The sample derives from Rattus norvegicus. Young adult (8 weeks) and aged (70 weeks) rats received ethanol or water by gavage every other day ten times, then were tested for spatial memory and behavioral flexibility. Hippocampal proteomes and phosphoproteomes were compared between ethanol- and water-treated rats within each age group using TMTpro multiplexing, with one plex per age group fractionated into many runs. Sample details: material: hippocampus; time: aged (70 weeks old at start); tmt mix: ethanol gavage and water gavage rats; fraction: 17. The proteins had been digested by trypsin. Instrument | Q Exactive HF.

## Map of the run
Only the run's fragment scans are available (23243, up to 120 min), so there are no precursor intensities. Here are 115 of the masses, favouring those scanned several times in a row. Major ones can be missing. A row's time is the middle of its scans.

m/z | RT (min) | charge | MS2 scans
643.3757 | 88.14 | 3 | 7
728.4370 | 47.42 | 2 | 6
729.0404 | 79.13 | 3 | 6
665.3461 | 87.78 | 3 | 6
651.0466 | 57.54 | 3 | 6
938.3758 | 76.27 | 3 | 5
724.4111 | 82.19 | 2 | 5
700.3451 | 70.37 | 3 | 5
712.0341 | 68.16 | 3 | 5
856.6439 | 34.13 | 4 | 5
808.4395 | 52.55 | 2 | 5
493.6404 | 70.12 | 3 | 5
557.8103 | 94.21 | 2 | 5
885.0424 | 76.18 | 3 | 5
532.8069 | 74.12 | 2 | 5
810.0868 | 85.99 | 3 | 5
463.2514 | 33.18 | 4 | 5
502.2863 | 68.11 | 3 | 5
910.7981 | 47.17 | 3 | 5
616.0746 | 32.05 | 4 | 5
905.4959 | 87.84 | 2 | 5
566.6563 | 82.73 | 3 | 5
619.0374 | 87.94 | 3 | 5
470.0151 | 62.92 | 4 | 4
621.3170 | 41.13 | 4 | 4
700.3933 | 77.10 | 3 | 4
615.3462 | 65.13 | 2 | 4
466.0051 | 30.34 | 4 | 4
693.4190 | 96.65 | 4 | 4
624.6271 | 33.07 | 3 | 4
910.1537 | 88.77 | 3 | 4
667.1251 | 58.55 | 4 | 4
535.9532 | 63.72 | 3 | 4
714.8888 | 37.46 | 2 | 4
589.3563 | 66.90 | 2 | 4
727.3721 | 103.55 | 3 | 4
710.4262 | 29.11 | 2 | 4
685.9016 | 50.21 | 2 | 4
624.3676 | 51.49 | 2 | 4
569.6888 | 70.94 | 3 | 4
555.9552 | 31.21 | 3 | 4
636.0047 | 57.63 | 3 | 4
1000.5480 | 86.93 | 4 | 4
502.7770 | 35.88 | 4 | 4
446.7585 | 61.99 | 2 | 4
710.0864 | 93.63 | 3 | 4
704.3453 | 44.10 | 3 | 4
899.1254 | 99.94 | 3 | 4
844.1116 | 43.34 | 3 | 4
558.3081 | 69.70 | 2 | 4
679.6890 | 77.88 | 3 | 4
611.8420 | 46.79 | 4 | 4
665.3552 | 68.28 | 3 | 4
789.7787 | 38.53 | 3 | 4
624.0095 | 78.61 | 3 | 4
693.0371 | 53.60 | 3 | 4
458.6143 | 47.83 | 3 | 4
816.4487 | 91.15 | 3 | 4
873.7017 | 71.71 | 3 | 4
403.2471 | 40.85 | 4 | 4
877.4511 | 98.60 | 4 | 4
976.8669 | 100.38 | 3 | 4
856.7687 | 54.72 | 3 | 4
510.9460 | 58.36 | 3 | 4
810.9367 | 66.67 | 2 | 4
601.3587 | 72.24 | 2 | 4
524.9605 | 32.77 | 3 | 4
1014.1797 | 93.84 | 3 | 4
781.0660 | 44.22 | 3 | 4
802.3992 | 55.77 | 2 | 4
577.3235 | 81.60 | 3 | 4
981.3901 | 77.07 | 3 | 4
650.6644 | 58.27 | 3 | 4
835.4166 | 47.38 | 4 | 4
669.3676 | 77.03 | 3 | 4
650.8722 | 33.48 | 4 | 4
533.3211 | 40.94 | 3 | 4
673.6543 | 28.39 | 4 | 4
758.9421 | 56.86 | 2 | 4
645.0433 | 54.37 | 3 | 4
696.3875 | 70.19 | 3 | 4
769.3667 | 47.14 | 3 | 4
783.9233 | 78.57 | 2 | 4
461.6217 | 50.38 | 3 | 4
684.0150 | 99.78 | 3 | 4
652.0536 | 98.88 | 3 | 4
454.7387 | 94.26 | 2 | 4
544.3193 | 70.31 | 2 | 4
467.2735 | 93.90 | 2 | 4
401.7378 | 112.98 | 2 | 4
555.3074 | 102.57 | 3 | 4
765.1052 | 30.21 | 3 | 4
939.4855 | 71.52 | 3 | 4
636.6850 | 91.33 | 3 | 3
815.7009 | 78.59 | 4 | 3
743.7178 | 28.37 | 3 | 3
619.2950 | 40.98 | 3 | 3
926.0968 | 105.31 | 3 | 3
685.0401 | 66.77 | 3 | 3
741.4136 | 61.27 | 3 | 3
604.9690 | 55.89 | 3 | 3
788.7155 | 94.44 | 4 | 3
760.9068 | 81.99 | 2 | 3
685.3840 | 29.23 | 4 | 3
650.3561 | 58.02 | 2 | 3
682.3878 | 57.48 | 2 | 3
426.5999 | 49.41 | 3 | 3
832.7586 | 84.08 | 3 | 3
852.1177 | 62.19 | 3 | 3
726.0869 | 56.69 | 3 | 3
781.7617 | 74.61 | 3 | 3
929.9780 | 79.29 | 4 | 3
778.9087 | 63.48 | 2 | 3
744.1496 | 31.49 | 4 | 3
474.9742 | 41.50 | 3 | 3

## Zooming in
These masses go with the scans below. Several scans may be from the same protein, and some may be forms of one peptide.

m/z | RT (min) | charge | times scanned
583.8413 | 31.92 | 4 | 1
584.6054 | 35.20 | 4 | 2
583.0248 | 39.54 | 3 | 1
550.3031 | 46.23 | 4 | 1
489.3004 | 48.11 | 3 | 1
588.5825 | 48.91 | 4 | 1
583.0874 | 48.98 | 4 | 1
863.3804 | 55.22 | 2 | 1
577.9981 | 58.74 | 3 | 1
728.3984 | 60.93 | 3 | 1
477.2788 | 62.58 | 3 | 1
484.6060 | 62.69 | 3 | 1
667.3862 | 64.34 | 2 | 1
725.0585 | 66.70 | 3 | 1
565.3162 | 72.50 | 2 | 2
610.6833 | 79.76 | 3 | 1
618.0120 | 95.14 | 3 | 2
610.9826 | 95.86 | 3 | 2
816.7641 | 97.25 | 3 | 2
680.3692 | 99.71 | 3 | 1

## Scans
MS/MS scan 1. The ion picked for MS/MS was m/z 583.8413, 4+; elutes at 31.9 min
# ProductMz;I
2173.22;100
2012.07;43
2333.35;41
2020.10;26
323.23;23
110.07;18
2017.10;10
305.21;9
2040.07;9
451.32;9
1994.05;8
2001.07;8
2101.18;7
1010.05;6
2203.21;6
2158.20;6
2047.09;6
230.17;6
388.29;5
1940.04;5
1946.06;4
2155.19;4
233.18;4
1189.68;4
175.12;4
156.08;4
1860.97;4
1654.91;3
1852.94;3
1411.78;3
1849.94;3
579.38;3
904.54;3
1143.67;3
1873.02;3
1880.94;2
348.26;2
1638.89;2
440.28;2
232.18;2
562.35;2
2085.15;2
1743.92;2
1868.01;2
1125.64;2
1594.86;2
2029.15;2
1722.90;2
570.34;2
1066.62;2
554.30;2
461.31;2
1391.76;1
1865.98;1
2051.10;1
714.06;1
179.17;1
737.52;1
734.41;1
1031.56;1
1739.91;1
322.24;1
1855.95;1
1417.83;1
Plausible peptides:
- (tmtpro)-YK(tmtpro)NEERPEVQK(tmtpro) - very likely
Source protein: Palmitoyltransferase ZDHHC15 (Zdhhc15, Q2TGJ4)
Identified fragments: cleaved tag at 305.21; a1+ at 440.28; y1+ at 451.32; y2-NH3+ at 562.35; y2+ at 579.38; y5+ at 904.54; b4+ at 1143.67; y7+ at 1189.68; b6-NH3+ at 1411.78; b8+ at 1654.91

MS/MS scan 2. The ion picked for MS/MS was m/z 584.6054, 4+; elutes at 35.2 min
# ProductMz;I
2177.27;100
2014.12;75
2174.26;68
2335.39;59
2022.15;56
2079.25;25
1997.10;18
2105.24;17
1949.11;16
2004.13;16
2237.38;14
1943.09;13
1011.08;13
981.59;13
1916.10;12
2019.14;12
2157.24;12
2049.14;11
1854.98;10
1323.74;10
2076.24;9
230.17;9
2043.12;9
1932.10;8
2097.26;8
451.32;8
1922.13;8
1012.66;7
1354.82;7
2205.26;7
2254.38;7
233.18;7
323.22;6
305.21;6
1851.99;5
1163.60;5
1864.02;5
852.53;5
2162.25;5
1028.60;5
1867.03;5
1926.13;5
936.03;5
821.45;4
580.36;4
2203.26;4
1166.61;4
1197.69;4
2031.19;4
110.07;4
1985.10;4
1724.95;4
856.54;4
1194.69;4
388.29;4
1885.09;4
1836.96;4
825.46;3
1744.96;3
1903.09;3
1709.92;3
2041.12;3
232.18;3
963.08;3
Plausible peptides:
- (tmtpro)-K(tmtpro)EDLNDK(tmtpro)EK(tmtpro) - very likely
Source protein: E3 ubiquitin-protein ligase HERC2 (Herc2, A0A0G2JUC9)
Identified fragments: cleaved tag at 305.21; y1+ at 451.32; y2+ at 580.36; b3+ at 981.59; y3+ at 1012.66; b6+ at 1323.74; y6+ at 1354.82; b8+ at 1885.09; p+ at 2335.39

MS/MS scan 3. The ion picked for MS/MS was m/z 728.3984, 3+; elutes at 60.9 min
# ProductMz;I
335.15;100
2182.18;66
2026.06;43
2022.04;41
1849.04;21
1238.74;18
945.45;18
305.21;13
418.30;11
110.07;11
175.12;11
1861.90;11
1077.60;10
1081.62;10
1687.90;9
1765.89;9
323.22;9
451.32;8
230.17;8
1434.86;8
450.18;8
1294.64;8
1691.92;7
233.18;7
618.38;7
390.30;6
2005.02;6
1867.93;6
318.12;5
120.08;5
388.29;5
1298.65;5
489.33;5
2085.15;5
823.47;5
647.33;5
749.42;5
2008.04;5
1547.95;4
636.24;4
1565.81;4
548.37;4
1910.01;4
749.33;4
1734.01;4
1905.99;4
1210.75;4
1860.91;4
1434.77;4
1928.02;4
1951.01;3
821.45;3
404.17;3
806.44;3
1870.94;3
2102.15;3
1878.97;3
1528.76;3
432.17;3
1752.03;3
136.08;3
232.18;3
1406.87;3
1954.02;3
Plausible peptides:
- (tmtpro)-IAEMGK(tmtpro)PVLGEN(deam)C(cam)R - near certain
Source protein: Sodium/calcium exchanger 2 (Slc8a2, P48768)
Identified fragments: y1+ at 175.12; cleaved tag at 305.21; y2-NH3+ at 318.12; y2+ at 335.15; a1+ at 390.30; b1+ at 418.30; y3-H2O+ at 432.17; y3+ at 450.18; b2+ at 489.33; b3+ at 618.38; y5+ at 636.24; y6+ at 749.33; b4+ at 749.42; b5+ at 806.44; y8+ at 945.45; a6+ at 1210.75; b6+ at 1238.74; a8+ at 1406.87; y10+ at 1434.77; b8+ at 1434.86; b9+ at 1547.95; y11+ at 1565.81; b11+ at 1734.01; y13+ at 1765.89; b12+ at 1849.04

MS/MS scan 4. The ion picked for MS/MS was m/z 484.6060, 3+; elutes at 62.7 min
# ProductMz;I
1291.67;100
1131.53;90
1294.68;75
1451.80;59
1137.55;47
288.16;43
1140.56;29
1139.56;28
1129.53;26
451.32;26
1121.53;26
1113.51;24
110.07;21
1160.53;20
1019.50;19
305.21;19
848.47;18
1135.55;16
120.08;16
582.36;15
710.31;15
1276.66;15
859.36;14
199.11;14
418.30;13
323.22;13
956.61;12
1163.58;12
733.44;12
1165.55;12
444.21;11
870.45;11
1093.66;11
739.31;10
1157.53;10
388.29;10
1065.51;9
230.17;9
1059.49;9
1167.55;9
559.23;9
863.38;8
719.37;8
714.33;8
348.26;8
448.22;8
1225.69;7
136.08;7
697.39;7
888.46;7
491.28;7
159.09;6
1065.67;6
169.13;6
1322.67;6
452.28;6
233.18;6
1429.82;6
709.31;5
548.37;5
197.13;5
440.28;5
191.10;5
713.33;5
Plausible peptides:
- (tmtpro)-LLSDDMK(tmtpro) and a sodium ion in place of a proton (+21.982 Da), position not fixed by the fragments - toss-up
Source protein: Long-chain-fatty-acid--CoA ligase 6 (Acsl6, P33124), if the peptide is right
Identified fragments: cleaved tag at 305.21; b1+ at 418.30; y1+ at 451.32; y2+ at 582.36; y3+ at 719.37; b4+ at 733.44; b5+ at 870.45; p+ at 1451.80

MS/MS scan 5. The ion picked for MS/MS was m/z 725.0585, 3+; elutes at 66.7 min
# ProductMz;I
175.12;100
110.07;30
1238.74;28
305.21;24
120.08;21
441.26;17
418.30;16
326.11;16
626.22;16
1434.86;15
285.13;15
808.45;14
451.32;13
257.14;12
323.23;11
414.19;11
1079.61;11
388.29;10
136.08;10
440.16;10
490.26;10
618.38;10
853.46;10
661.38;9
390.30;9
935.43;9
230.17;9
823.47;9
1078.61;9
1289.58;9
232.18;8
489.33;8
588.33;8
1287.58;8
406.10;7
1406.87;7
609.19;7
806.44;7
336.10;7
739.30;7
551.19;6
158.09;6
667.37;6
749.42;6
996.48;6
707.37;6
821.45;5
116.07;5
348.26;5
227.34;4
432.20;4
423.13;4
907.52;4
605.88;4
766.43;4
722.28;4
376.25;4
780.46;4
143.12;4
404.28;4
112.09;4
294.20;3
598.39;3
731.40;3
Against scan 3, this peptide measures about 10.02 Da lighter. The peaks in common include scan 3's b1+, b2+, b3+, b4+, b5+, b6+, b8+ and y1+. Shifted by that mass: scan 3's y3+ to 440.16, y5+ to 626.22, y6+ to 739.30, y8+ to 935.43.
Plausible peptides:
- (tmtpro)-IAEMGK(tmtpro)PVLGENC(triox)R - very likely
Source protein: Sodium/calcium exchanger 2 (Slc8a2, P48768)
Identified fragments: imm(R-NH3) at 112.09; y1-NH3+ at 158.09; y1+ at 175.12; cleaved tag at 305.21; y2+ at 326.11; a1+ at 390.30; b1+ at 418.30; y3-NH3+ at 423.13; y3+ at 440.16; b2+ at 489.33; y4-H2O+ at 551.19; y5-NH3+ at 609.19; b3+ at 618.38; y5+ at 626.22; y6-NH3+ at 722.28; b4-H2O+ at 731.40; y6+ at 739.30; b4+ at 749.42; b5+ at 806.44; y8+ at 935.43; b6+ at 1238.74; a8+ at 1406.87; b8+ at 1434.86

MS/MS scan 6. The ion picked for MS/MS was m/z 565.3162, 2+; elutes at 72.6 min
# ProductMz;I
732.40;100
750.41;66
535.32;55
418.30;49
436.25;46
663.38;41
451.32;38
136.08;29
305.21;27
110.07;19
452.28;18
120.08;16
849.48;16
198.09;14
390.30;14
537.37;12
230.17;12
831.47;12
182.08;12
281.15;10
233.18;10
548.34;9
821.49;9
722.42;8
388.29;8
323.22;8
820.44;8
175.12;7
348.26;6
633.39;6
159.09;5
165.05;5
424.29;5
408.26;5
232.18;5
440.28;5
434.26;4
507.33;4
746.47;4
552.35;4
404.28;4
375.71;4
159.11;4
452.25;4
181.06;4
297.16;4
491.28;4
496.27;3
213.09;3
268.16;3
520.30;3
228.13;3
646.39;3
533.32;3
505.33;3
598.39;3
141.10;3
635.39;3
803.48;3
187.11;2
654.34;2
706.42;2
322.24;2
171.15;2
Plausible peptides:
- (tmtpro)-MVQSVVY - near certain
Source protein: Long-chain-fatty-acid--CoA ligase 6 (Acsl6, P33124)
Identified fragments: imm(Y) at 136.08; internal SV-CO at 159.11; y1+ at 182.08; internal SV at 187.11; internal VQ at 228.13; y2+ at 281.15; cleaved tag at 305.21; a1+ at 408.26; b1+ at 436.25; a2+ at 507.33; b2+ at 535.32; a3+ at 635.39; b3+ at 663.38; a4+ at 722.42; b4-H2O+ at 732.40; b4+ at 750.41; a5+ at 821.49; b5-H2O+ at 831.47; b5+ at 849.48

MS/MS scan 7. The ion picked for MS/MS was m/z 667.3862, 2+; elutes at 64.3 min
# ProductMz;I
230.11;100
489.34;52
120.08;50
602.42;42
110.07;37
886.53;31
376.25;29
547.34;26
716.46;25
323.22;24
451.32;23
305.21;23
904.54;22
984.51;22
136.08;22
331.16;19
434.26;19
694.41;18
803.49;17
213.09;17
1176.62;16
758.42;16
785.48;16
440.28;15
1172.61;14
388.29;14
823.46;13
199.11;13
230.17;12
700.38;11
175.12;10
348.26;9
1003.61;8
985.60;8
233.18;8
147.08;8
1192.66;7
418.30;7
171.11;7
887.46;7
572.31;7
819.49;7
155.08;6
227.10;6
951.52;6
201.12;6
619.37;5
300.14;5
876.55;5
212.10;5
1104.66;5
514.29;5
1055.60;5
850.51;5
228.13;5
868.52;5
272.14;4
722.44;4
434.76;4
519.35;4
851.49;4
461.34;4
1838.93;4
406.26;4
Plausible peptides:
- (tmtpro)-AIINSTVTPN - near certain
Source protein: Homer protein homolog 3 (Homer3, Q9Z2X5)
Identified fragments: internal TP-CO at 171.11; internal TP at 199.11; internal TV at 201.12; y2-H2O+ at 212.10; y2-NH3+ at 213.09; internal IN at 228.13; y2+ at 230.11; cleaved tag at 305.21; y3+ at 331.16; a1+ at 348.26; b1+ at 376.25; a2+ at 461.34; b2+ at 489.34; b3+ at 602.42; b4+ at 716.46; b5-H2O+ at 785.48; b5+ at 803.49; a6+ at 876.55; b6-H2O+ at 886.53; b6+ at 904.54; b7-H2O+ at 985.60; b7+ at 1003.61; b8+ at 1104.66

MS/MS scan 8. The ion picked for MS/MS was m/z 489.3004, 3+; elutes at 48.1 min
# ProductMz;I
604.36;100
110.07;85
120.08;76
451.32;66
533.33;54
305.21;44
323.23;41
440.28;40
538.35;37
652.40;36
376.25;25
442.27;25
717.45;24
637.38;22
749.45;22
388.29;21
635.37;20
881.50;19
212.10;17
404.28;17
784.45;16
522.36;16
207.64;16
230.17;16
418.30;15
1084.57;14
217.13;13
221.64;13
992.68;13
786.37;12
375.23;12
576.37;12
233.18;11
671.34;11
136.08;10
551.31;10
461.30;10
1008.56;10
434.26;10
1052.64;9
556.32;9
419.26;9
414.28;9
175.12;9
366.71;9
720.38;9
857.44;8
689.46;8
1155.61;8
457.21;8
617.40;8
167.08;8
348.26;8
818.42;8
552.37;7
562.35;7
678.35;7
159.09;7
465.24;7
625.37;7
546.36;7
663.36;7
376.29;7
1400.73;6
Plausible peptides:
- (tmtpro)-VEAIPNSK(tmtpro) - near certain
Source protein: Amino acid transporter (Slc1a4, A6JQ21)
Identified fragments: cleaved tag at 305.21; y4-NH3++ at 366.71; y4++ at 375.23; a1+ at 376.29; b1+ at 404.28; y1+ at 451.32; b2+ at 533.33; y2+ at 538.35; a3+ at 576.37; b3+ at 604.36; y3-NH3+ at 635.37; y3+ at 652.40; a4+ at 689.46; b4+ at 717.45; y4+ at 749.45

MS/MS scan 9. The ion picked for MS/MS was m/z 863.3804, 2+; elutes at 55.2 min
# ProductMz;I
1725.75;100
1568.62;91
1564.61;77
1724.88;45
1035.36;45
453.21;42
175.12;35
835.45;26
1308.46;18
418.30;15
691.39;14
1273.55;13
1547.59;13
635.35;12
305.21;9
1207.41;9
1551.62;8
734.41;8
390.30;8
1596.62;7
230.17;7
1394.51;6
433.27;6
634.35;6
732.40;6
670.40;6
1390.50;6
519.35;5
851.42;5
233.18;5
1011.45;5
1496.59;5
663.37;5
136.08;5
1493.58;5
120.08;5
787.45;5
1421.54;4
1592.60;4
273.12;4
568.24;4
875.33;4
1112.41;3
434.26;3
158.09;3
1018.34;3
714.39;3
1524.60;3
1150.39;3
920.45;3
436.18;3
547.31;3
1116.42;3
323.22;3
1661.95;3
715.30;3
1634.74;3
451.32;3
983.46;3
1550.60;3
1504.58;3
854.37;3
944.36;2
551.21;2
Plausible peptides:
- (tmtpro)-LTGDC(cam)C(cam)FDYDR - near certain
Source protein: Similar to RPE-spondin (Predicted) (Sbspon, A6JFC0)
Identified fragments: imm(F) at 120.08; imm(Y) at 136.08; y1-NH3+ at 158.09; y1+ at 175.12; y2-NH3+ at 273.12; cleaved tag at 305.21; a1+ at 390.30; b1+ at 418.30; y3-NH3+ at 436.18; y3+ at 453.21; b2+ at 519.35; y4-NH3+ at 551.21; y4+ at 568.24; b4+ at 691.39; y5+ at 715.30; b5+ at 851.42; p-H2O++ at 854.37; y6+ at 875.33; a6+ at 983.46; b6+ at 1011.45; y7-NH3+ at 1018.34; y7+ at 1035.36; y8+ at 1150.39; y9+ at 1207.41; b8+ at 1273.55; y10+ at 1308.46; p+ at 1725.75

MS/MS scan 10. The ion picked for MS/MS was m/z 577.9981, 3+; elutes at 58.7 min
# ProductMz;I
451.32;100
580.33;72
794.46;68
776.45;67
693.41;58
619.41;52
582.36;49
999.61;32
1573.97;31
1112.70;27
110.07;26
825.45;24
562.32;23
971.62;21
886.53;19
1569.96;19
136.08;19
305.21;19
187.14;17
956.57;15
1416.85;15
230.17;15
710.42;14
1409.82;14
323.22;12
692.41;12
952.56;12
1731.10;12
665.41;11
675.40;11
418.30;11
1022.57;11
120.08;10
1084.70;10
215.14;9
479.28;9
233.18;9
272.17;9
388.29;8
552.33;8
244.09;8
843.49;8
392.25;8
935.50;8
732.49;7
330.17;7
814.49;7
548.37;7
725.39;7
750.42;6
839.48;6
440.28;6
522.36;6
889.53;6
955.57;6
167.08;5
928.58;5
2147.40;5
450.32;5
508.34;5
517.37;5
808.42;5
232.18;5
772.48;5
Plausible peptides:
- (tmtpro)-SSTITIDQMK(tmtpro) - near certain
Source protein: Programmed cell death protein 4 (Pdcd4, Q9JID1)
Identified fragments: internal TI-CO at 187.14; internal TI at 215.14; internal DQ at 244.09; cleaved tag at 305.21; internal TID at 330.17; b1+ at 392.25; y1+ at 451.32; b2+ at 479.28; a3+ at 552.33; b3-H2O+ at 562.32; b3+ at 580.33; y2+ at 582.36; a4+ at 665.41; b4-H2O+ at 675.40; y3-H2O+ at 692.41; b4+ at 693.41; y3+ at 710.42; b5-H2O+ at 776.45; b5+ at 794.46; y4-NH3+ at 808.42; y4+ at 825.45; b6-H2O+ at 889.53; b7+ at 1022.57

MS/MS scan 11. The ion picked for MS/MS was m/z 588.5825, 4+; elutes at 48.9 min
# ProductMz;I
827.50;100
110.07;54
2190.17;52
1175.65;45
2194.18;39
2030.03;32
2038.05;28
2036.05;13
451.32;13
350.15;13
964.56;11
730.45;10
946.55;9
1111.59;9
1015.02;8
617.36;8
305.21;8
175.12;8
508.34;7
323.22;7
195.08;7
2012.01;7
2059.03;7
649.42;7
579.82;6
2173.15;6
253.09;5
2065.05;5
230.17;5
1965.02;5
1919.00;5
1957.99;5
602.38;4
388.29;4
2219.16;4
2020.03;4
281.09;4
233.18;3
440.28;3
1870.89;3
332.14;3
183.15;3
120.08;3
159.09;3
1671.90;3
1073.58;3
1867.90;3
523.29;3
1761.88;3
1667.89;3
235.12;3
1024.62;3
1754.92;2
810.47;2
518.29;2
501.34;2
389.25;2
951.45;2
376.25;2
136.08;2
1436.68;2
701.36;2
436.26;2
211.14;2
Plausible peptides:
- (tmtpro)-MSPK(tmtpro)PELTEEQK(tmtpro), carrying a sodium ion in place of a proton (+21.982 Da) at an undetermined site - long shot
Source protein: Centrin 2 (Cetn2, G3V9W0), if the peptide is right
Identified fragments: cleaved tag at 305.21; b1+ at 436.26; y1+ at 451.32; b2+ at 523.29; y6+ at 1073.58; b10-H2O+ at 1754.92

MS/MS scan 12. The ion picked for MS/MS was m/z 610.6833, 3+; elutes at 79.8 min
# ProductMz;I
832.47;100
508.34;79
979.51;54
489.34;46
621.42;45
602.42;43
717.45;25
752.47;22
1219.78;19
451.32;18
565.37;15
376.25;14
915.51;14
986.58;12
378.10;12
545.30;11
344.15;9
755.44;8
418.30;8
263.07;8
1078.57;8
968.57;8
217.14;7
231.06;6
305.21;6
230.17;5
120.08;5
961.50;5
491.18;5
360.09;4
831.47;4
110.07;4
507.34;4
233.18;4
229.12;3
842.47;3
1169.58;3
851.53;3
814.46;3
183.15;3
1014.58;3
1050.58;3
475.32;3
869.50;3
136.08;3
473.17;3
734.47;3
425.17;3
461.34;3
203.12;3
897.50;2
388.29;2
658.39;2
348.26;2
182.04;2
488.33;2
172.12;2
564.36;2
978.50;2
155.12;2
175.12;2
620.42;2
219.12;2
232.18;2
Plausible peptides:
- (tmtpro)-AILDDM(ox)VMLGK(tmtpro) - near certain
Source protein: Long-chain-fatty-acid--CoA ligase 6 (Acsl6, P33124)
Identified fragments: internal LD at 229.12; internal DD at 231.06; internal DM(ox) at 263.07; cleaved tag at 305.21; internal LDD at 344.15; a1+ at 348.26; b1+ at 376.25; internal DDM(ox) at 378.10; y1+ at 451.32; a2+ at 461.34; b2+ at 489.34; internal LDDM(ox) at 491.18; y2+ at 508.34; b3+ at 602.42; y3+ at 621.42; b4+ at 717.45; y4+ at 752.47; b5-H2O+ at 814.46; b5+ at 832.47; y5+ at 851.53; b6-CH4SO+ at 915.51; b6-H2O+ at 961.50; b6+ at 979.51; b7-CH4SO+ at 1014.58; a7+ at 1050.58; b7+ at 1078.57

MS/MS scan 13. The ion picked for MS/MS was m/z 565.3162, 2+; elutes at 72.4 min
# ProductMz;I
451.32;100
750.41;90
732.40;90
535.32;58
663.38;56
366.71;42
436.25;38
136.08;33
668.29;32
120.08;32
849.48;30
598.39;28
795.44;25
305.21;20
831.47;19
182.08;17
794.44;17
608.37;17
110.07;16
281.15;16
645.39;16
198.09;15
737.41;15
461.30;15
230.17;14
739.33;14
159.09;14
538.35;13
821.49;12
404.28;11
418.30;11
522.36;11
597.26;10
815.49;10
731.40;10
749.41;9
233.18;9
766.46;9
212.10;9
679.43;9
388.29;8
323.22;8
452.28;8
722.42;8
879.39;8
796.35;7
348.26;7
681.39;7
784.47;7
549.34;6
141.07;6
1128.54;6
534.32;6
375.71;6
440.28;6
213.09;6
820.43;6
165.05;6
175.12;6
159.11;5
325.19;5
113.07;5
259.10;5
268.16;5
Same precursor as scan 6 and at about the same time. Shared peaks include that scan's b1+, b2+, b3+, b4+, b5+, y1+ and y2+.
Plausible peptides:
- (tmtpro)-MVQSVVY - near certain
Source protein: Long-chain-fatty-acid--CoA ligase 6 (Acsl6, P33124)
Identified fragments: imm(Y) at 136.08; y1+ at 182.08; y2+ at 281.15; cleaved tag at 305.21; b1+ at 436.25; b2+ at 535.32; b3+ at 663.38; a4+ at 722.42; b4-H2O+ at 732.40; b4+ at 750.41; a5+ at 821.49; b5-H2O+ at 831.47; b5+ at 849.48

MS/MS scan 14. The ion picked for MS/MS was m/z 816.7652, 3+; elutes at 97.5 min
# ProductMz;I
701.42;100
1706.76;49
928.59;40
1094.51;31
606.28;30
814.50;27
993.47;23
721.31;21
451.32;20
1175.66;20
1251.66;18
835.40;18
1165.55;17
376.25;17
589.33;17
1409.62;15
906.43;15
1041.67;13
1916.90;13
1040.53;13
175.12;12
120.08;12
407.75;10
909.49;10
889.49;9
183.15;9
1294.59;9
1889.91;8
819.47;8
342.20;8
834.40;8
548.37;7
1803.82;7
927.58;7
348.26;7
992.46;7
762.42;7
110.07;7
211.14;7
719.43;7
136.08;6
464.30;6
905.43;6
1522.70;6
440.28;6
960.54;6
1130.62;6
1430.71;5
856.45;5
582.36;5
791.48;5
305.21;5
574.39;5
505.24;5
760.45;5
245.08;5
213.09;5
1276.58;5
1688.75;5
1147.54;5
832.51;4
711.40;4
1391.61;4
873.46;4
Plausible peptides:
- (tmtpro)-APDIILLDEATSALDTSNER - near certain
Source protein: ATP-binding cassette sub-family B member 6 (Abcb6, O70595)
Identified fragments: y1+ at 175.12; cleaved tag at 305.21; internal DII at 342.20; a1+ at 348.26; b1+ at 376.25; y4+ at 505.24; y5+ at 606.28; b4+ at 701.42; y6+ at 721.31; b5+ at 814.50; y7+ at 834.40; y8+ at 905.43; b6+ at 927.58; y9+ at 992.46

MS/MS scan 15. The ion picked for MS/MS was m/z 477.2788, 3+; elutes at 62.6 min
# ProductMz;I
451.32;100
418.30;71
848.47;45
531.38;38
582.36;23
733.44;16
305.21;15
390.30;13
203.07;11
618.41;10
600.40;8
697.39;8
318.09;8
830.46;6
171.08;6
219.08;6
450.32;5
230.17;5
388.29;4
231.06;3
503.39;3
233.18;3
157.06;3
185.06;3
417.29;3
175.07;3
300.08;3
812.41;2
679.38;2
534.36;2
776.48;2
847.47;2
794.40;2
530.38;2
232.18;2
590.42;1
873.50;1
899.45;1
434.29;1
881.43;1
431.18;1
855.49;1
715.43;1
Plausible peptides:
- (tmtpro)-LLSDDMK(tmtpro) - near certain
Source protein: Long-chain-fatty-acid--CoA ligase 6 (Acsl6, P33124)
Identified fragments: internal SD-CO at 175.07; internal SD-H2O at 185.06; internal SD at 203.07; internal DD at 231.06; internal SDD-H2O at 300.08; cleaved tag at 305.21; internal SDD at 318.09; a1+ at 390.30; b1+ at 418.30; internal LSDD at 431.18; y1-NH3+ at 434.29; y1+ at 451.32; a2+ at 503.39; b2+ at 531.38; y2+ at 582.36; a3+ at 590.42; b3-H2O+ at 600.40; b3+ at 618.41; y3-H2O+ at 679.38; y3+ at 697.39; b4-H2O+ at 715.43; b4+ at 733.44; y4-H2O+ at 794.40; y4+ at 812.41; b5-H2O+ at 830.46; b5+ at 848.47; y5-H2O+ at 881.43; y5+ at 899.45

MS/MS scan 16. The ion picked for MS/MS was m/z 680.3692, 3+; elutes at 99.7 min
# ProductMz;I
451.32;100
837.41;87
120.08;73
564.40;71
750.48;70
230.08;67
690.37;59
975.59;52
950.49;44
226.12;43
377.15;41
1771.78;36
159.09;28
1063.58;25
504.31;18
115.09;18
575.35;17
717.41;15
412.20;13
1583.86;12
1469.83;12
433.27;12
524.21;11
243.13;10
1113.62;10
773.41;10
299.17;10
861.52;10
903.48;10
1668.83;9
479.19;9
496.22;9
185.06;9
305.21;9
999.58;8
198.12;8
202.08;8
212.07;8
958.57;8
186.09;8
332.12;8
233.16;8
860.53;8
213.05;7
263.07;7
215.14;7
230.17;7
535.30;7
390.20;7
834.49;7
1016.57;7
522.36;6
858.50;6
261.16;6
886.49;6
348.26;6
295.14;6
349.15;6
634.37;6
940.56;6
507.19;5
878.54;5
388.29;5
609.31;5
Plausible peptides:
- DNFFIELGQPQWLK(tmtpro) - near certain
Source protein: Sodium/calcium exchanger 2 (Slc8a2, P48768)
Identified fragments: imm(F) at 120.08; imm(W) at 159.09; internal GQ at 186.09; internal QP-CO at 198.12; a2+ at 202.08; b2-H2O+ at 212.07; b2-NH3+ at 213.05; internal IE-CO at 215.14; internal QP at 226.12; b2+ at 230.08; internal FI-CO at 233.16; internal IE at 243.13; internal FI at 261.16; internal FF at 295.14; internal LGQ at 299.17; cleaved tag at 305.21; a3+ at 349.15; b3+ at 377.15; internal FIE at 390.20; internal PQW at 412.20; y1+ at 451.32; a4+ at 496.22; b4-NH3+ at 507.19; b4+ at 524.21; y2+ at 564.40; y3+ at 750.48; y4-H2O+ at 860.53; y4-NH3+ at 861.52; y4+ at 878.54; y5-NH3+ at 958.57; y5+ at 975.59

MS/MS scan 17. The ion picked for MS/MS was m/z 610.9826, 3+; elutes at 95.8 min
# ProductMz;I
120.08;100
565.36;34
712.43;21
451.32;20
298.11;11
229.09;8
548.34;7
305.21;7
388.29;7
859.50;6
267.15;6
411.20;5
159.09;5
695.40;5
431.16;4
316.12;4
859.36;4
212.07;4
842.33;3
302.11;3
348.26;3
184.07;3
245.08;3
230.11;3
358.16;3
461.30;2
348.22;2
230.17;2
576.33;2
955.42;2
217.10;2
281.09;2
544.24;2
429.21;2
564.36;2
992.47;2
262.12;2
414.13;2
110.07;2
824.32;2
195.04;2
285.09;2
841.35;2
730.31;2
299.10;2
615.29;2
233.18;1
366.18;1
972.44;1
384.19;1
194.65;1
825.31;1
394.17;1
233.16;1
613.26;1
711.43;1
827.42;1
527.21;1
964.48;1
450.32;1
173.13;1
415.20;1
Plausible peptides:
- NNSIWDELFFNK(tmtpro) - near certain
Source protein: Long-chain-fatty-acid--CoA ligase 6 (Acsl6, P33124)
Identified fragments: imm(F) at 120.08; imm(W) at 159.09; b2-NH3+ at 212.07; b2+ at 229.09; internal DE at 245.08; internal FN at 262.12; b3-H2O+ at 298.11; b3-NH3+ at 299.10; internal WD at 302.11; cleaved tag at 305.21; b3+ at 316.12; internal DEL at 358.16; b4-H2O+ at 411.20; internal IWD at 415.20; b4+ at 429.21; internal WDE at 431.16; y1+ at 451.32; internal IWDE at 544.24; y2-NH3+ at 548.34; y2+ at 565.36; b5+ at 615.29; y3-NH3+ at 695.40; y3+ at 712.43; b6+ at 730.31; b7-H2O+ at 841.35; b7-NH3+ at 842.33; b7+ at 859.36; y4+ at 859.50; b8-NH3+ at 955.42; b8+ at 972.44

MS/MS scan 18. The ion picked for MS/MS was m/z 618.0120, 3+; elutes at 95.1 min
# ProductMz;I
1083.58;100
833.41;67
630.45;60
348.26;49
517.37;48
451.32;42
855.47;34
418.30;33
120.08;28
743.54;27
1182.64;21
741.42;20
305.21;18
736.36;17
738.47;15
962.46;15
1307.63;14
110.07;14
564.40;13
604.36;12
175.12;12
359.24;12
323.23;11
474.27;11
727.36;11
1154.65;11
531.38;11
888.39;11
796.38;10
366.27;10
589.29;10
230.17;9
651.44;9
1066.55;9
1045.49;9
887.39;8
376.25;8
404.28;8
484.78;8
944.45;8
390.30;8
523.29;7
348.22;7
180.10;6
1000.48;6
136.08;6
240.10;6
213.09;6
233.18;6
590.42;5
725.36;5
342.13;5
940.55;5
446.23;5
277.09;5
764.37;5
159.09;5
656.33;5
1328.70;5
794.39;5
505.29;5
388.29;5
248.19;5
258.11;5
Plausible peptides:
- (tmtpro)-LVILM(ox)EPFDDALR - near certain
Source protein: Long-chain-fatty-acid--CoA ligase 6 (Acsl6, P33124)
Identified fragments: imm(F) at 120.08; y1+ at 175.12; cleaved tag at 305.21; y3+ at 359.24; a1+ at 390.30; b1+ at 418.30; y4+ at 474.27; b2+ at 517.37; y5+ at 589.29; b3+ at 630.45; y6+ at 736.36; b4+ at 743.54; y7+ at 833.41; y8-H2O+ at 944.45; y8+ at 962.46; y9-CH4SO+ at 1045.49

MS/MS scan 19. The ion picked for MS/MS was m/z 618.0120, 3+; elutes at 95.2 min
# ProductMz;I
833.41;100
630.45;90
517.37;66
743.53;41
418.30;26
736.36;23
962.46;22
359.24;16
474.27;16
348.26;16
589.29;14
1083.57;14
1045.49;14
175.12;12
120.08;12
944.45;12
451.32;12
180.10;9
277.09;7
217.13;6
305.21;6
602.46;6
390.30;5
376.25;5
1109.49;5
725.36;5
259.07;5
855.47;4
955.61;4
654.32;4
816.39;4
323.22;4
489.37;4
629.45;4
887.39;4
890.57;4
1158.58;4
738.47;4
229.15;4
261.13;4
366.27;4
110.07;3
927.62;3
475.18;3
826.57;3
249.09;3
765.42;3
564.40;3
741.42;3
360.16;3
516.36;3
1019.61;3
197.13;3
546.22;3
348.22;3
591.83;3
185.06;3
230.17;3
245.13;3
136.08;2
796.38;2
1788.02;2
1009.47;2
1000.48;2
Same precursor as scan 18 and at about the same time. Recurring here: scan 18's b4+, y1+, y3+, y4+, y5+, y6+, y7+ and y8+.
Plausible peptides:
- (tmtpro)-LVILM(ox)EPFDDALR - near certain
Source protein: Long-chain-fatty-acid--CoA ligase 6 (Acsl6, P33124)
Identified fragments: imm(F) at 120.08; y1+ at 175.12; internal PF-CO at 217.13; internal PF at 245.13; internal M(ox)E-CO at 249.09; internal M(ox)E-H2O at 259.07; internal LM(ox) at 261.13; internal M(ox)E at 277.09; cleaved tag at 305.21; y3+ at 359.24; internal PFD at 360.16; a1+ at 390.30; b1+ at 418.30; y4+ at 474.27; internal PFDD at 475.18; a2+ at 489.37; b2+ at 517.37; internal PFDDA at 546.22; y5+ at 589.29; a3+ at 602.46; b3+ at 630.45; y6+ at 736.36; b4+ at 743.53; y7-NH3+ at 816.39; b5-CH4SO+ at 826.57; y7+ at 833.41; b5+ at 890.57; y8-H2O+ at 944.45; b6-CH4SO+ at 955.61; y8+ at 962.46; b6+ at 1019.61; y9-CH4SO+ at 1045.49; y9+ at 1109.49; y10-CH4SO+ at 1158.58

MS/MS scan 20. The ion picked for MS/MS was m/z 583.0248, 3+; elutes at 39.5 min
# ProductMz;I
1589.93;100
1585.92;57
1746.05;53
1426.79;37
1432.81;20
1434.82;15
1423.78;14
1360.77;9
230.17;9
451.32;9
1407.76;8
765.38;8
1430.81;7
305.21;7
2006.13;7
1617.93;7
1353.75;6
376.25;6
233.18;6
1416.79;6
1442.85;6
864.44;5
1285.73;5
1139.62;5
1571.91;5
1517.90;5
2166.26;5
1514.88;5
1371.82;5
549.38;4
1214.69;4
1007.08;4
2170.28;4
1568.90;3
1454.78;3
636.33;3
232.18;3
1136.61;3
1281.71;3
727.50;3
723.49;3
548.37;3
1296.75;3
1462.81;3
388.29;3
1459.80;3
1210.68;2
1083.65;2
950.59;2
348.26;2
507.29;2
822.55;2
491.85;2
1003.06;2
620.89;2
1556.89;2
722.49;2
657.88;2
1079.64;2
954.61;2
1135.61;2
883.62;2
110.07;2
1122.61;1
Plausible peptides:
- (tmtpro)-AMDIEK(tmtpro)K(tmtpro) - very likely
Source protein: Solute carrier family 7 member 13 (Slc7a13, Q5RKI7)
Identified fragments: cleaved tag at 305.21; a1+ at 348.26; b1+ at 376.25; y1+ at 451.32; b2+ at 507.29; y5++ at 620.89; b5+ at 864.44; y2+ at 883.62; b6+ at 1296.75; y6+ at 1371.82

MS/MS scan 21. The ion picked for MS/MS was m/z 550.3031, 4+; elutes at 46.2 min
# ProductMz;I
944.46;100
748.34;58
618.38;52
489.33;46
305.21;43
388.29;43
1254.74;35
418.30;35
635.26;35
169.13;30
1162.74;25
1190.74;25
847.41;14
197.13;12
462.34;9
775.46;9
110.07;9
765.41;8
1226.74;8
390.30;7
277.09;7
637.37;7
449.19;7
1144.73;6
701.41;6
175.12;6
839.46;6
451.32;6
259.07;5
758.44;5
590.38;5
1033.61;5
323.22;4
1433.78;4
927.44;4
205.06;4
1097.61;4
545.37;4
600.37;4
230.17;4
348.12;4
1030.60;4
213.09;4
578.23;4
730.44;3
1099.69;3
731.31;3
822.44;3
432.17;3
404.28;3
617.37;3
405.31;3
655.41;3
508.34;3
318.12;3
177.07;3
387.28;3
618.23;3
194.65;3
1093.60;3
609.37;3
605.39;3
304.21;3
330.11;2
Relative to scan 3, this peptide measures about 15.01 Da heavier. Recurring here: that scan's b1+, b2+, b3+ and y1+.
Plausible peptides:
- (tmtpro)-IAEM(ox)GK(tmtpro)PVLGENC(cam)R - near certain
Source protein: Sodium/calcium exchanger 2 (Slc8a2, P48768)
Identified fragments: internal PV-CO at 169.13; y1+ at 175.12; internal M(ox)G-CO at 177.07; internal PV at 197.13; internal M(ox)G at 205.06; internal EM(ox)-H2O at 259.07; internal EM(ox) at 277.09; cleaved tag at 305.21; y2-NH3+ at 318.12; internal AEM(ox)-H2O at 330.11; internal AEM(ox) at 348.12; a1+ at 390.30; b1+ at 418.30; y3-NH3+ at 432.17; y3+ at 449.19; b2+ at 489.33; y4+ at 578.23; a3+ at 590.38; b3-H2O+ at 600.37; y5-NH3+ at 618.23; b3+ at 618.38; y5+ at 635.26; internal M(ox)GK(tmtpro) at 637.37; b4-CH4SO+ at 701.41; y6-NH3+ at 731.31; y6+ at 748.34; b5-CH4SO+ at 758.44; b4+ at 765.41; b5+ at 822.44; y7+ at 847.41; y8-NH3+ at 927.44; y8+ at 944.46; b6-CH4SO+ at 1190.74; a6+ at 1226.74; b6+ at 1254.74; y10+ at 1433.78

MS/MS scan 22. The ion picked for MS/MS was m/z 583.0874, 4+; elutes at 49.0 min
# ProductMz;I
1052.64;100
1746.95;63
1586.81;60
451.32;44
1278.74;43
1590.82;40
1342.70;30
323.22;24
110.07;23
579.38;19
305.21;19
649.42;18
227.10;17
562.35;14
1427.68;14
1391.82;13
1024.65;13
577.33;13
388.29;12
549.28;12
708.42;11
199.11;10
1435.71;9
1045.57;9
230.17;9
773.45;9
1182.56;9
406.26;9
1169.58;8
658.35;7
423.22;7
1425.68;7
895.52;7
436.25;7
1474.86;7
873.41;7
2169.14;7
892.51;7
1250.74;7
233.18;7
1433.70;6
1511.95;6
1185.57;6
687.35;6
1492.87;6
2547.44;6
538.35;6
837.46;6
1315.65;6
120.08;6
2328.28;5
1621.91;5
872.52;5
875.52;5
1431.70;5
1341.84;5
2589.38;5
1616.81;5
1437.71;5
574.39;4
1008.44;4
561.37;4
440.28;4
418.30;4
Plausible peptides:
- (tmtpro)-MSPK(tmtpro)PELTEEQK(tmtpro) - near certain
Source protein: Centrin 2 (Cetn2, G3V9W0)
Identified fragments: cleaved tag at 305.21; b1+ at 436.25; y1+ at 451.32; y2-H2O+ at 561.37; y2-NH3+ at 562.35; y2+ at 579.38; y3+ at 708.42; y4+ at 837.46; y10-NH3++ at 895.52; a4+ at 1024.65; b4+ at 1052.64; a6+ at 1250.74; b6+ at 1278.74; b7+ at 1391.82; b8-H2O+ at 1474.86; b8+ at 1492.87; b9+ at 1621.91

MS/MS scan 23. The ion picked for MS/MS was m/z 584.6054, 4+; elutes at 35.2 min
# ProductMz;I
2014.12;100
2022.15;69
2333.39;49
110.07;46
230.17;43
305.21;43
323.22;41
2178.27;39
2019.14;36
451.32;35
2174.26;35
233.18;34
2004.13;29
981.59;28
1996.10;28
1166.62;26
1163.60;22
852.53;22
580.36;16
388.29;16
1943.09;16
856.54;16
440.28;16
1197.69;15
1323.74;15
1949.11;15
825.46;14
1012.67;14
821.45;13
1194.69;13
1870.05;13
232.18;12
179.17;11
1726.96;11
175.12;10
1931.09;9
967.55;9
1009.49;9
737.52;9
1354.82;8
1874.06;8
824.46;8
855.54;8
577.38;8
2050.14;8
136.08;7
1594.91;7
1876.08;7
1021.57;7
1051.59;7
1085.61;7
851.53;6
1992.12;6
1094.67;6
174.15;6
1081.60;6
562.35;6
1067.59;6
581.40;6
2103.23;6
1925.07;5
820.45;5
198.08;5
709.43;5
Same precursor as scan 2 and at about the same time. The peaks in common include that scan's b3+, b6+, y1+, y2+, y3+ and y6+.
Plausible peptides:
- (tmtpro)-K(tmtpro)EDLNDK(tmtpro)EK(tmtpro) - very likely
Source protein: E3 ubiquitin-protein ligase HERC2 (Herc2, A0A0G2JUC9)
Identified fragments: cleaved tag at 305.21; y1+ at 451.32; y2-H2O+ at 562.35; y2+ at 580.36; b1+ at 737.52; b3+ at 981.59; y3+ at 1012.67; b4+ at 1094.67; b6+ at 1323.74; y6+ at 1354.82

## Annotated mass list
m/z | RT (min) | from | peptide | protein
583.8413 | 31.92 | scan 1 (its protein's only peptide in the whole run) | (tmtpro)-YK(tmtpro)NEERPEVQK(tmtpro) | Zdhhc15 (rests on one peptide)
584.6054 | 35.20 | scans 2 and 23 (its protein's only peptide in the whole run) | (tmtpro)-K(tmtpro)EDLNDK(tmtpro)EK(tmtpro) | Herc2 (rests on one peptide)
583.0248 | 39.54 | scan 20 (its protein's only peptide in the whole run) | (tmtpro)-AMDIEK(tmtpro)K(tmtpro) | Slc7a13 (rests on one peptide)
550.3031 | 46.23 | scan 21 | (tmtpro)-IAEM(ox)GK(tmtpro)PVLGENC(cam)R | Slc8a2
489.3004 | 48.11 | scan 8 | (tmtpro)-VEAIPNSK(tmtpro) | Slc1a4
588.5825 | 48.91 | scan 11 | (tmtpro)-MSPK(tmtpro)PELTEEQK(tmtpro), carrying a sodium ion in place of a proton (+21.982 Da) at an undetermined site (only a guess) | Cetn2, if the peptide is right
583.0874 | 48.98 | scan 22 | (tmtpro)-MSPK(tmtpro)PELTEEQK(tmtpro) | Cetn2
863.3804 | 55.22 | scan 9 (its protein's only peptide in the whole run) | (tmtpro)-LTGDC(cam)C(cam)FDYDR | Sbspon (rests on one peptide)
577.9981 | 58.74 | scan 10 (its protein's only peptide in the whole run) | (tmtpro)-SSTITIDQMK(tmtpro) | Pdcd4 (rests on one peptide)
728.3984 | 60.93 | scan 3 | (tmtpro)-IAEMGK(tmtpro)PVLGEN(deam)C(cam)R | Slc8a2
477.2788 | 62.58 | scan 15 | (tmtpro)-LLSDDMK(tmtpro) | Acsl6
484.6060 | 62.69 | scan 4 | (tmtpro)-LLSDDMK(tmtpro) plus a sodium ion in place of a proton (+21.982 Da), site not determined (only a guess) | Acsl6, if the peptide is right
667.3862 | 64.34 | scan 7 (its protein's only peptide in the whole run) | (tmtpro)-AIINSTVTPN | Homer3 (rests on one peptide)
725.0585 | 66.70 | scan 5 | (tmtpro)-IAEMGK(tmtpro)PVLGENC(triox)R | Slc8a2
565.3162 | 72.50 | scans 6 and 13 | (tmtpro)-MVQSVVY | Acsl6
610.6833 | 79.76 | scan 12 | (tmtpro)-AILDDM(ox)VMLGK(tmtpro) | Acsl6
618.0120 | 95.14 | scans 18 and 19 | (tmtpro)-LVILM(ox)EPFDDALR | Acsl6
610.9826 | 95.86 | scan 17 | NNSIWDELFFNK(tmtpro) | Acsl6
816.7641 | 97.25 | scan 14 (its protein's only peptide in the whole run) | (tmtpro)-APDIILLDEATSALDTSNER | Abcb6 (rests on one peptide)
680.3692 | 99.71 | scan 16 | DNFFIELGQPQWLK(tmtpro) | Slc8a2

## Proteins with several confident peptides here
- Scans 3, 5, 16 and 21: 2 peptides of Sodium/calcium exchanger 2 (Slc8a2, P48768). These scans cover residues 605-618 and 645-658 of its 921 residues.
- Scans 6, 12, 13, 15, 17, 18 and 19: 5 peptides of Long-chain-fatty-acid--CoA ligase 6 (Acsl6, P33124). These scans cover residues 223-235, 329-335, 350-356, 408-419 and 633-643 of its 697 residues. Scan 4 may belong here too.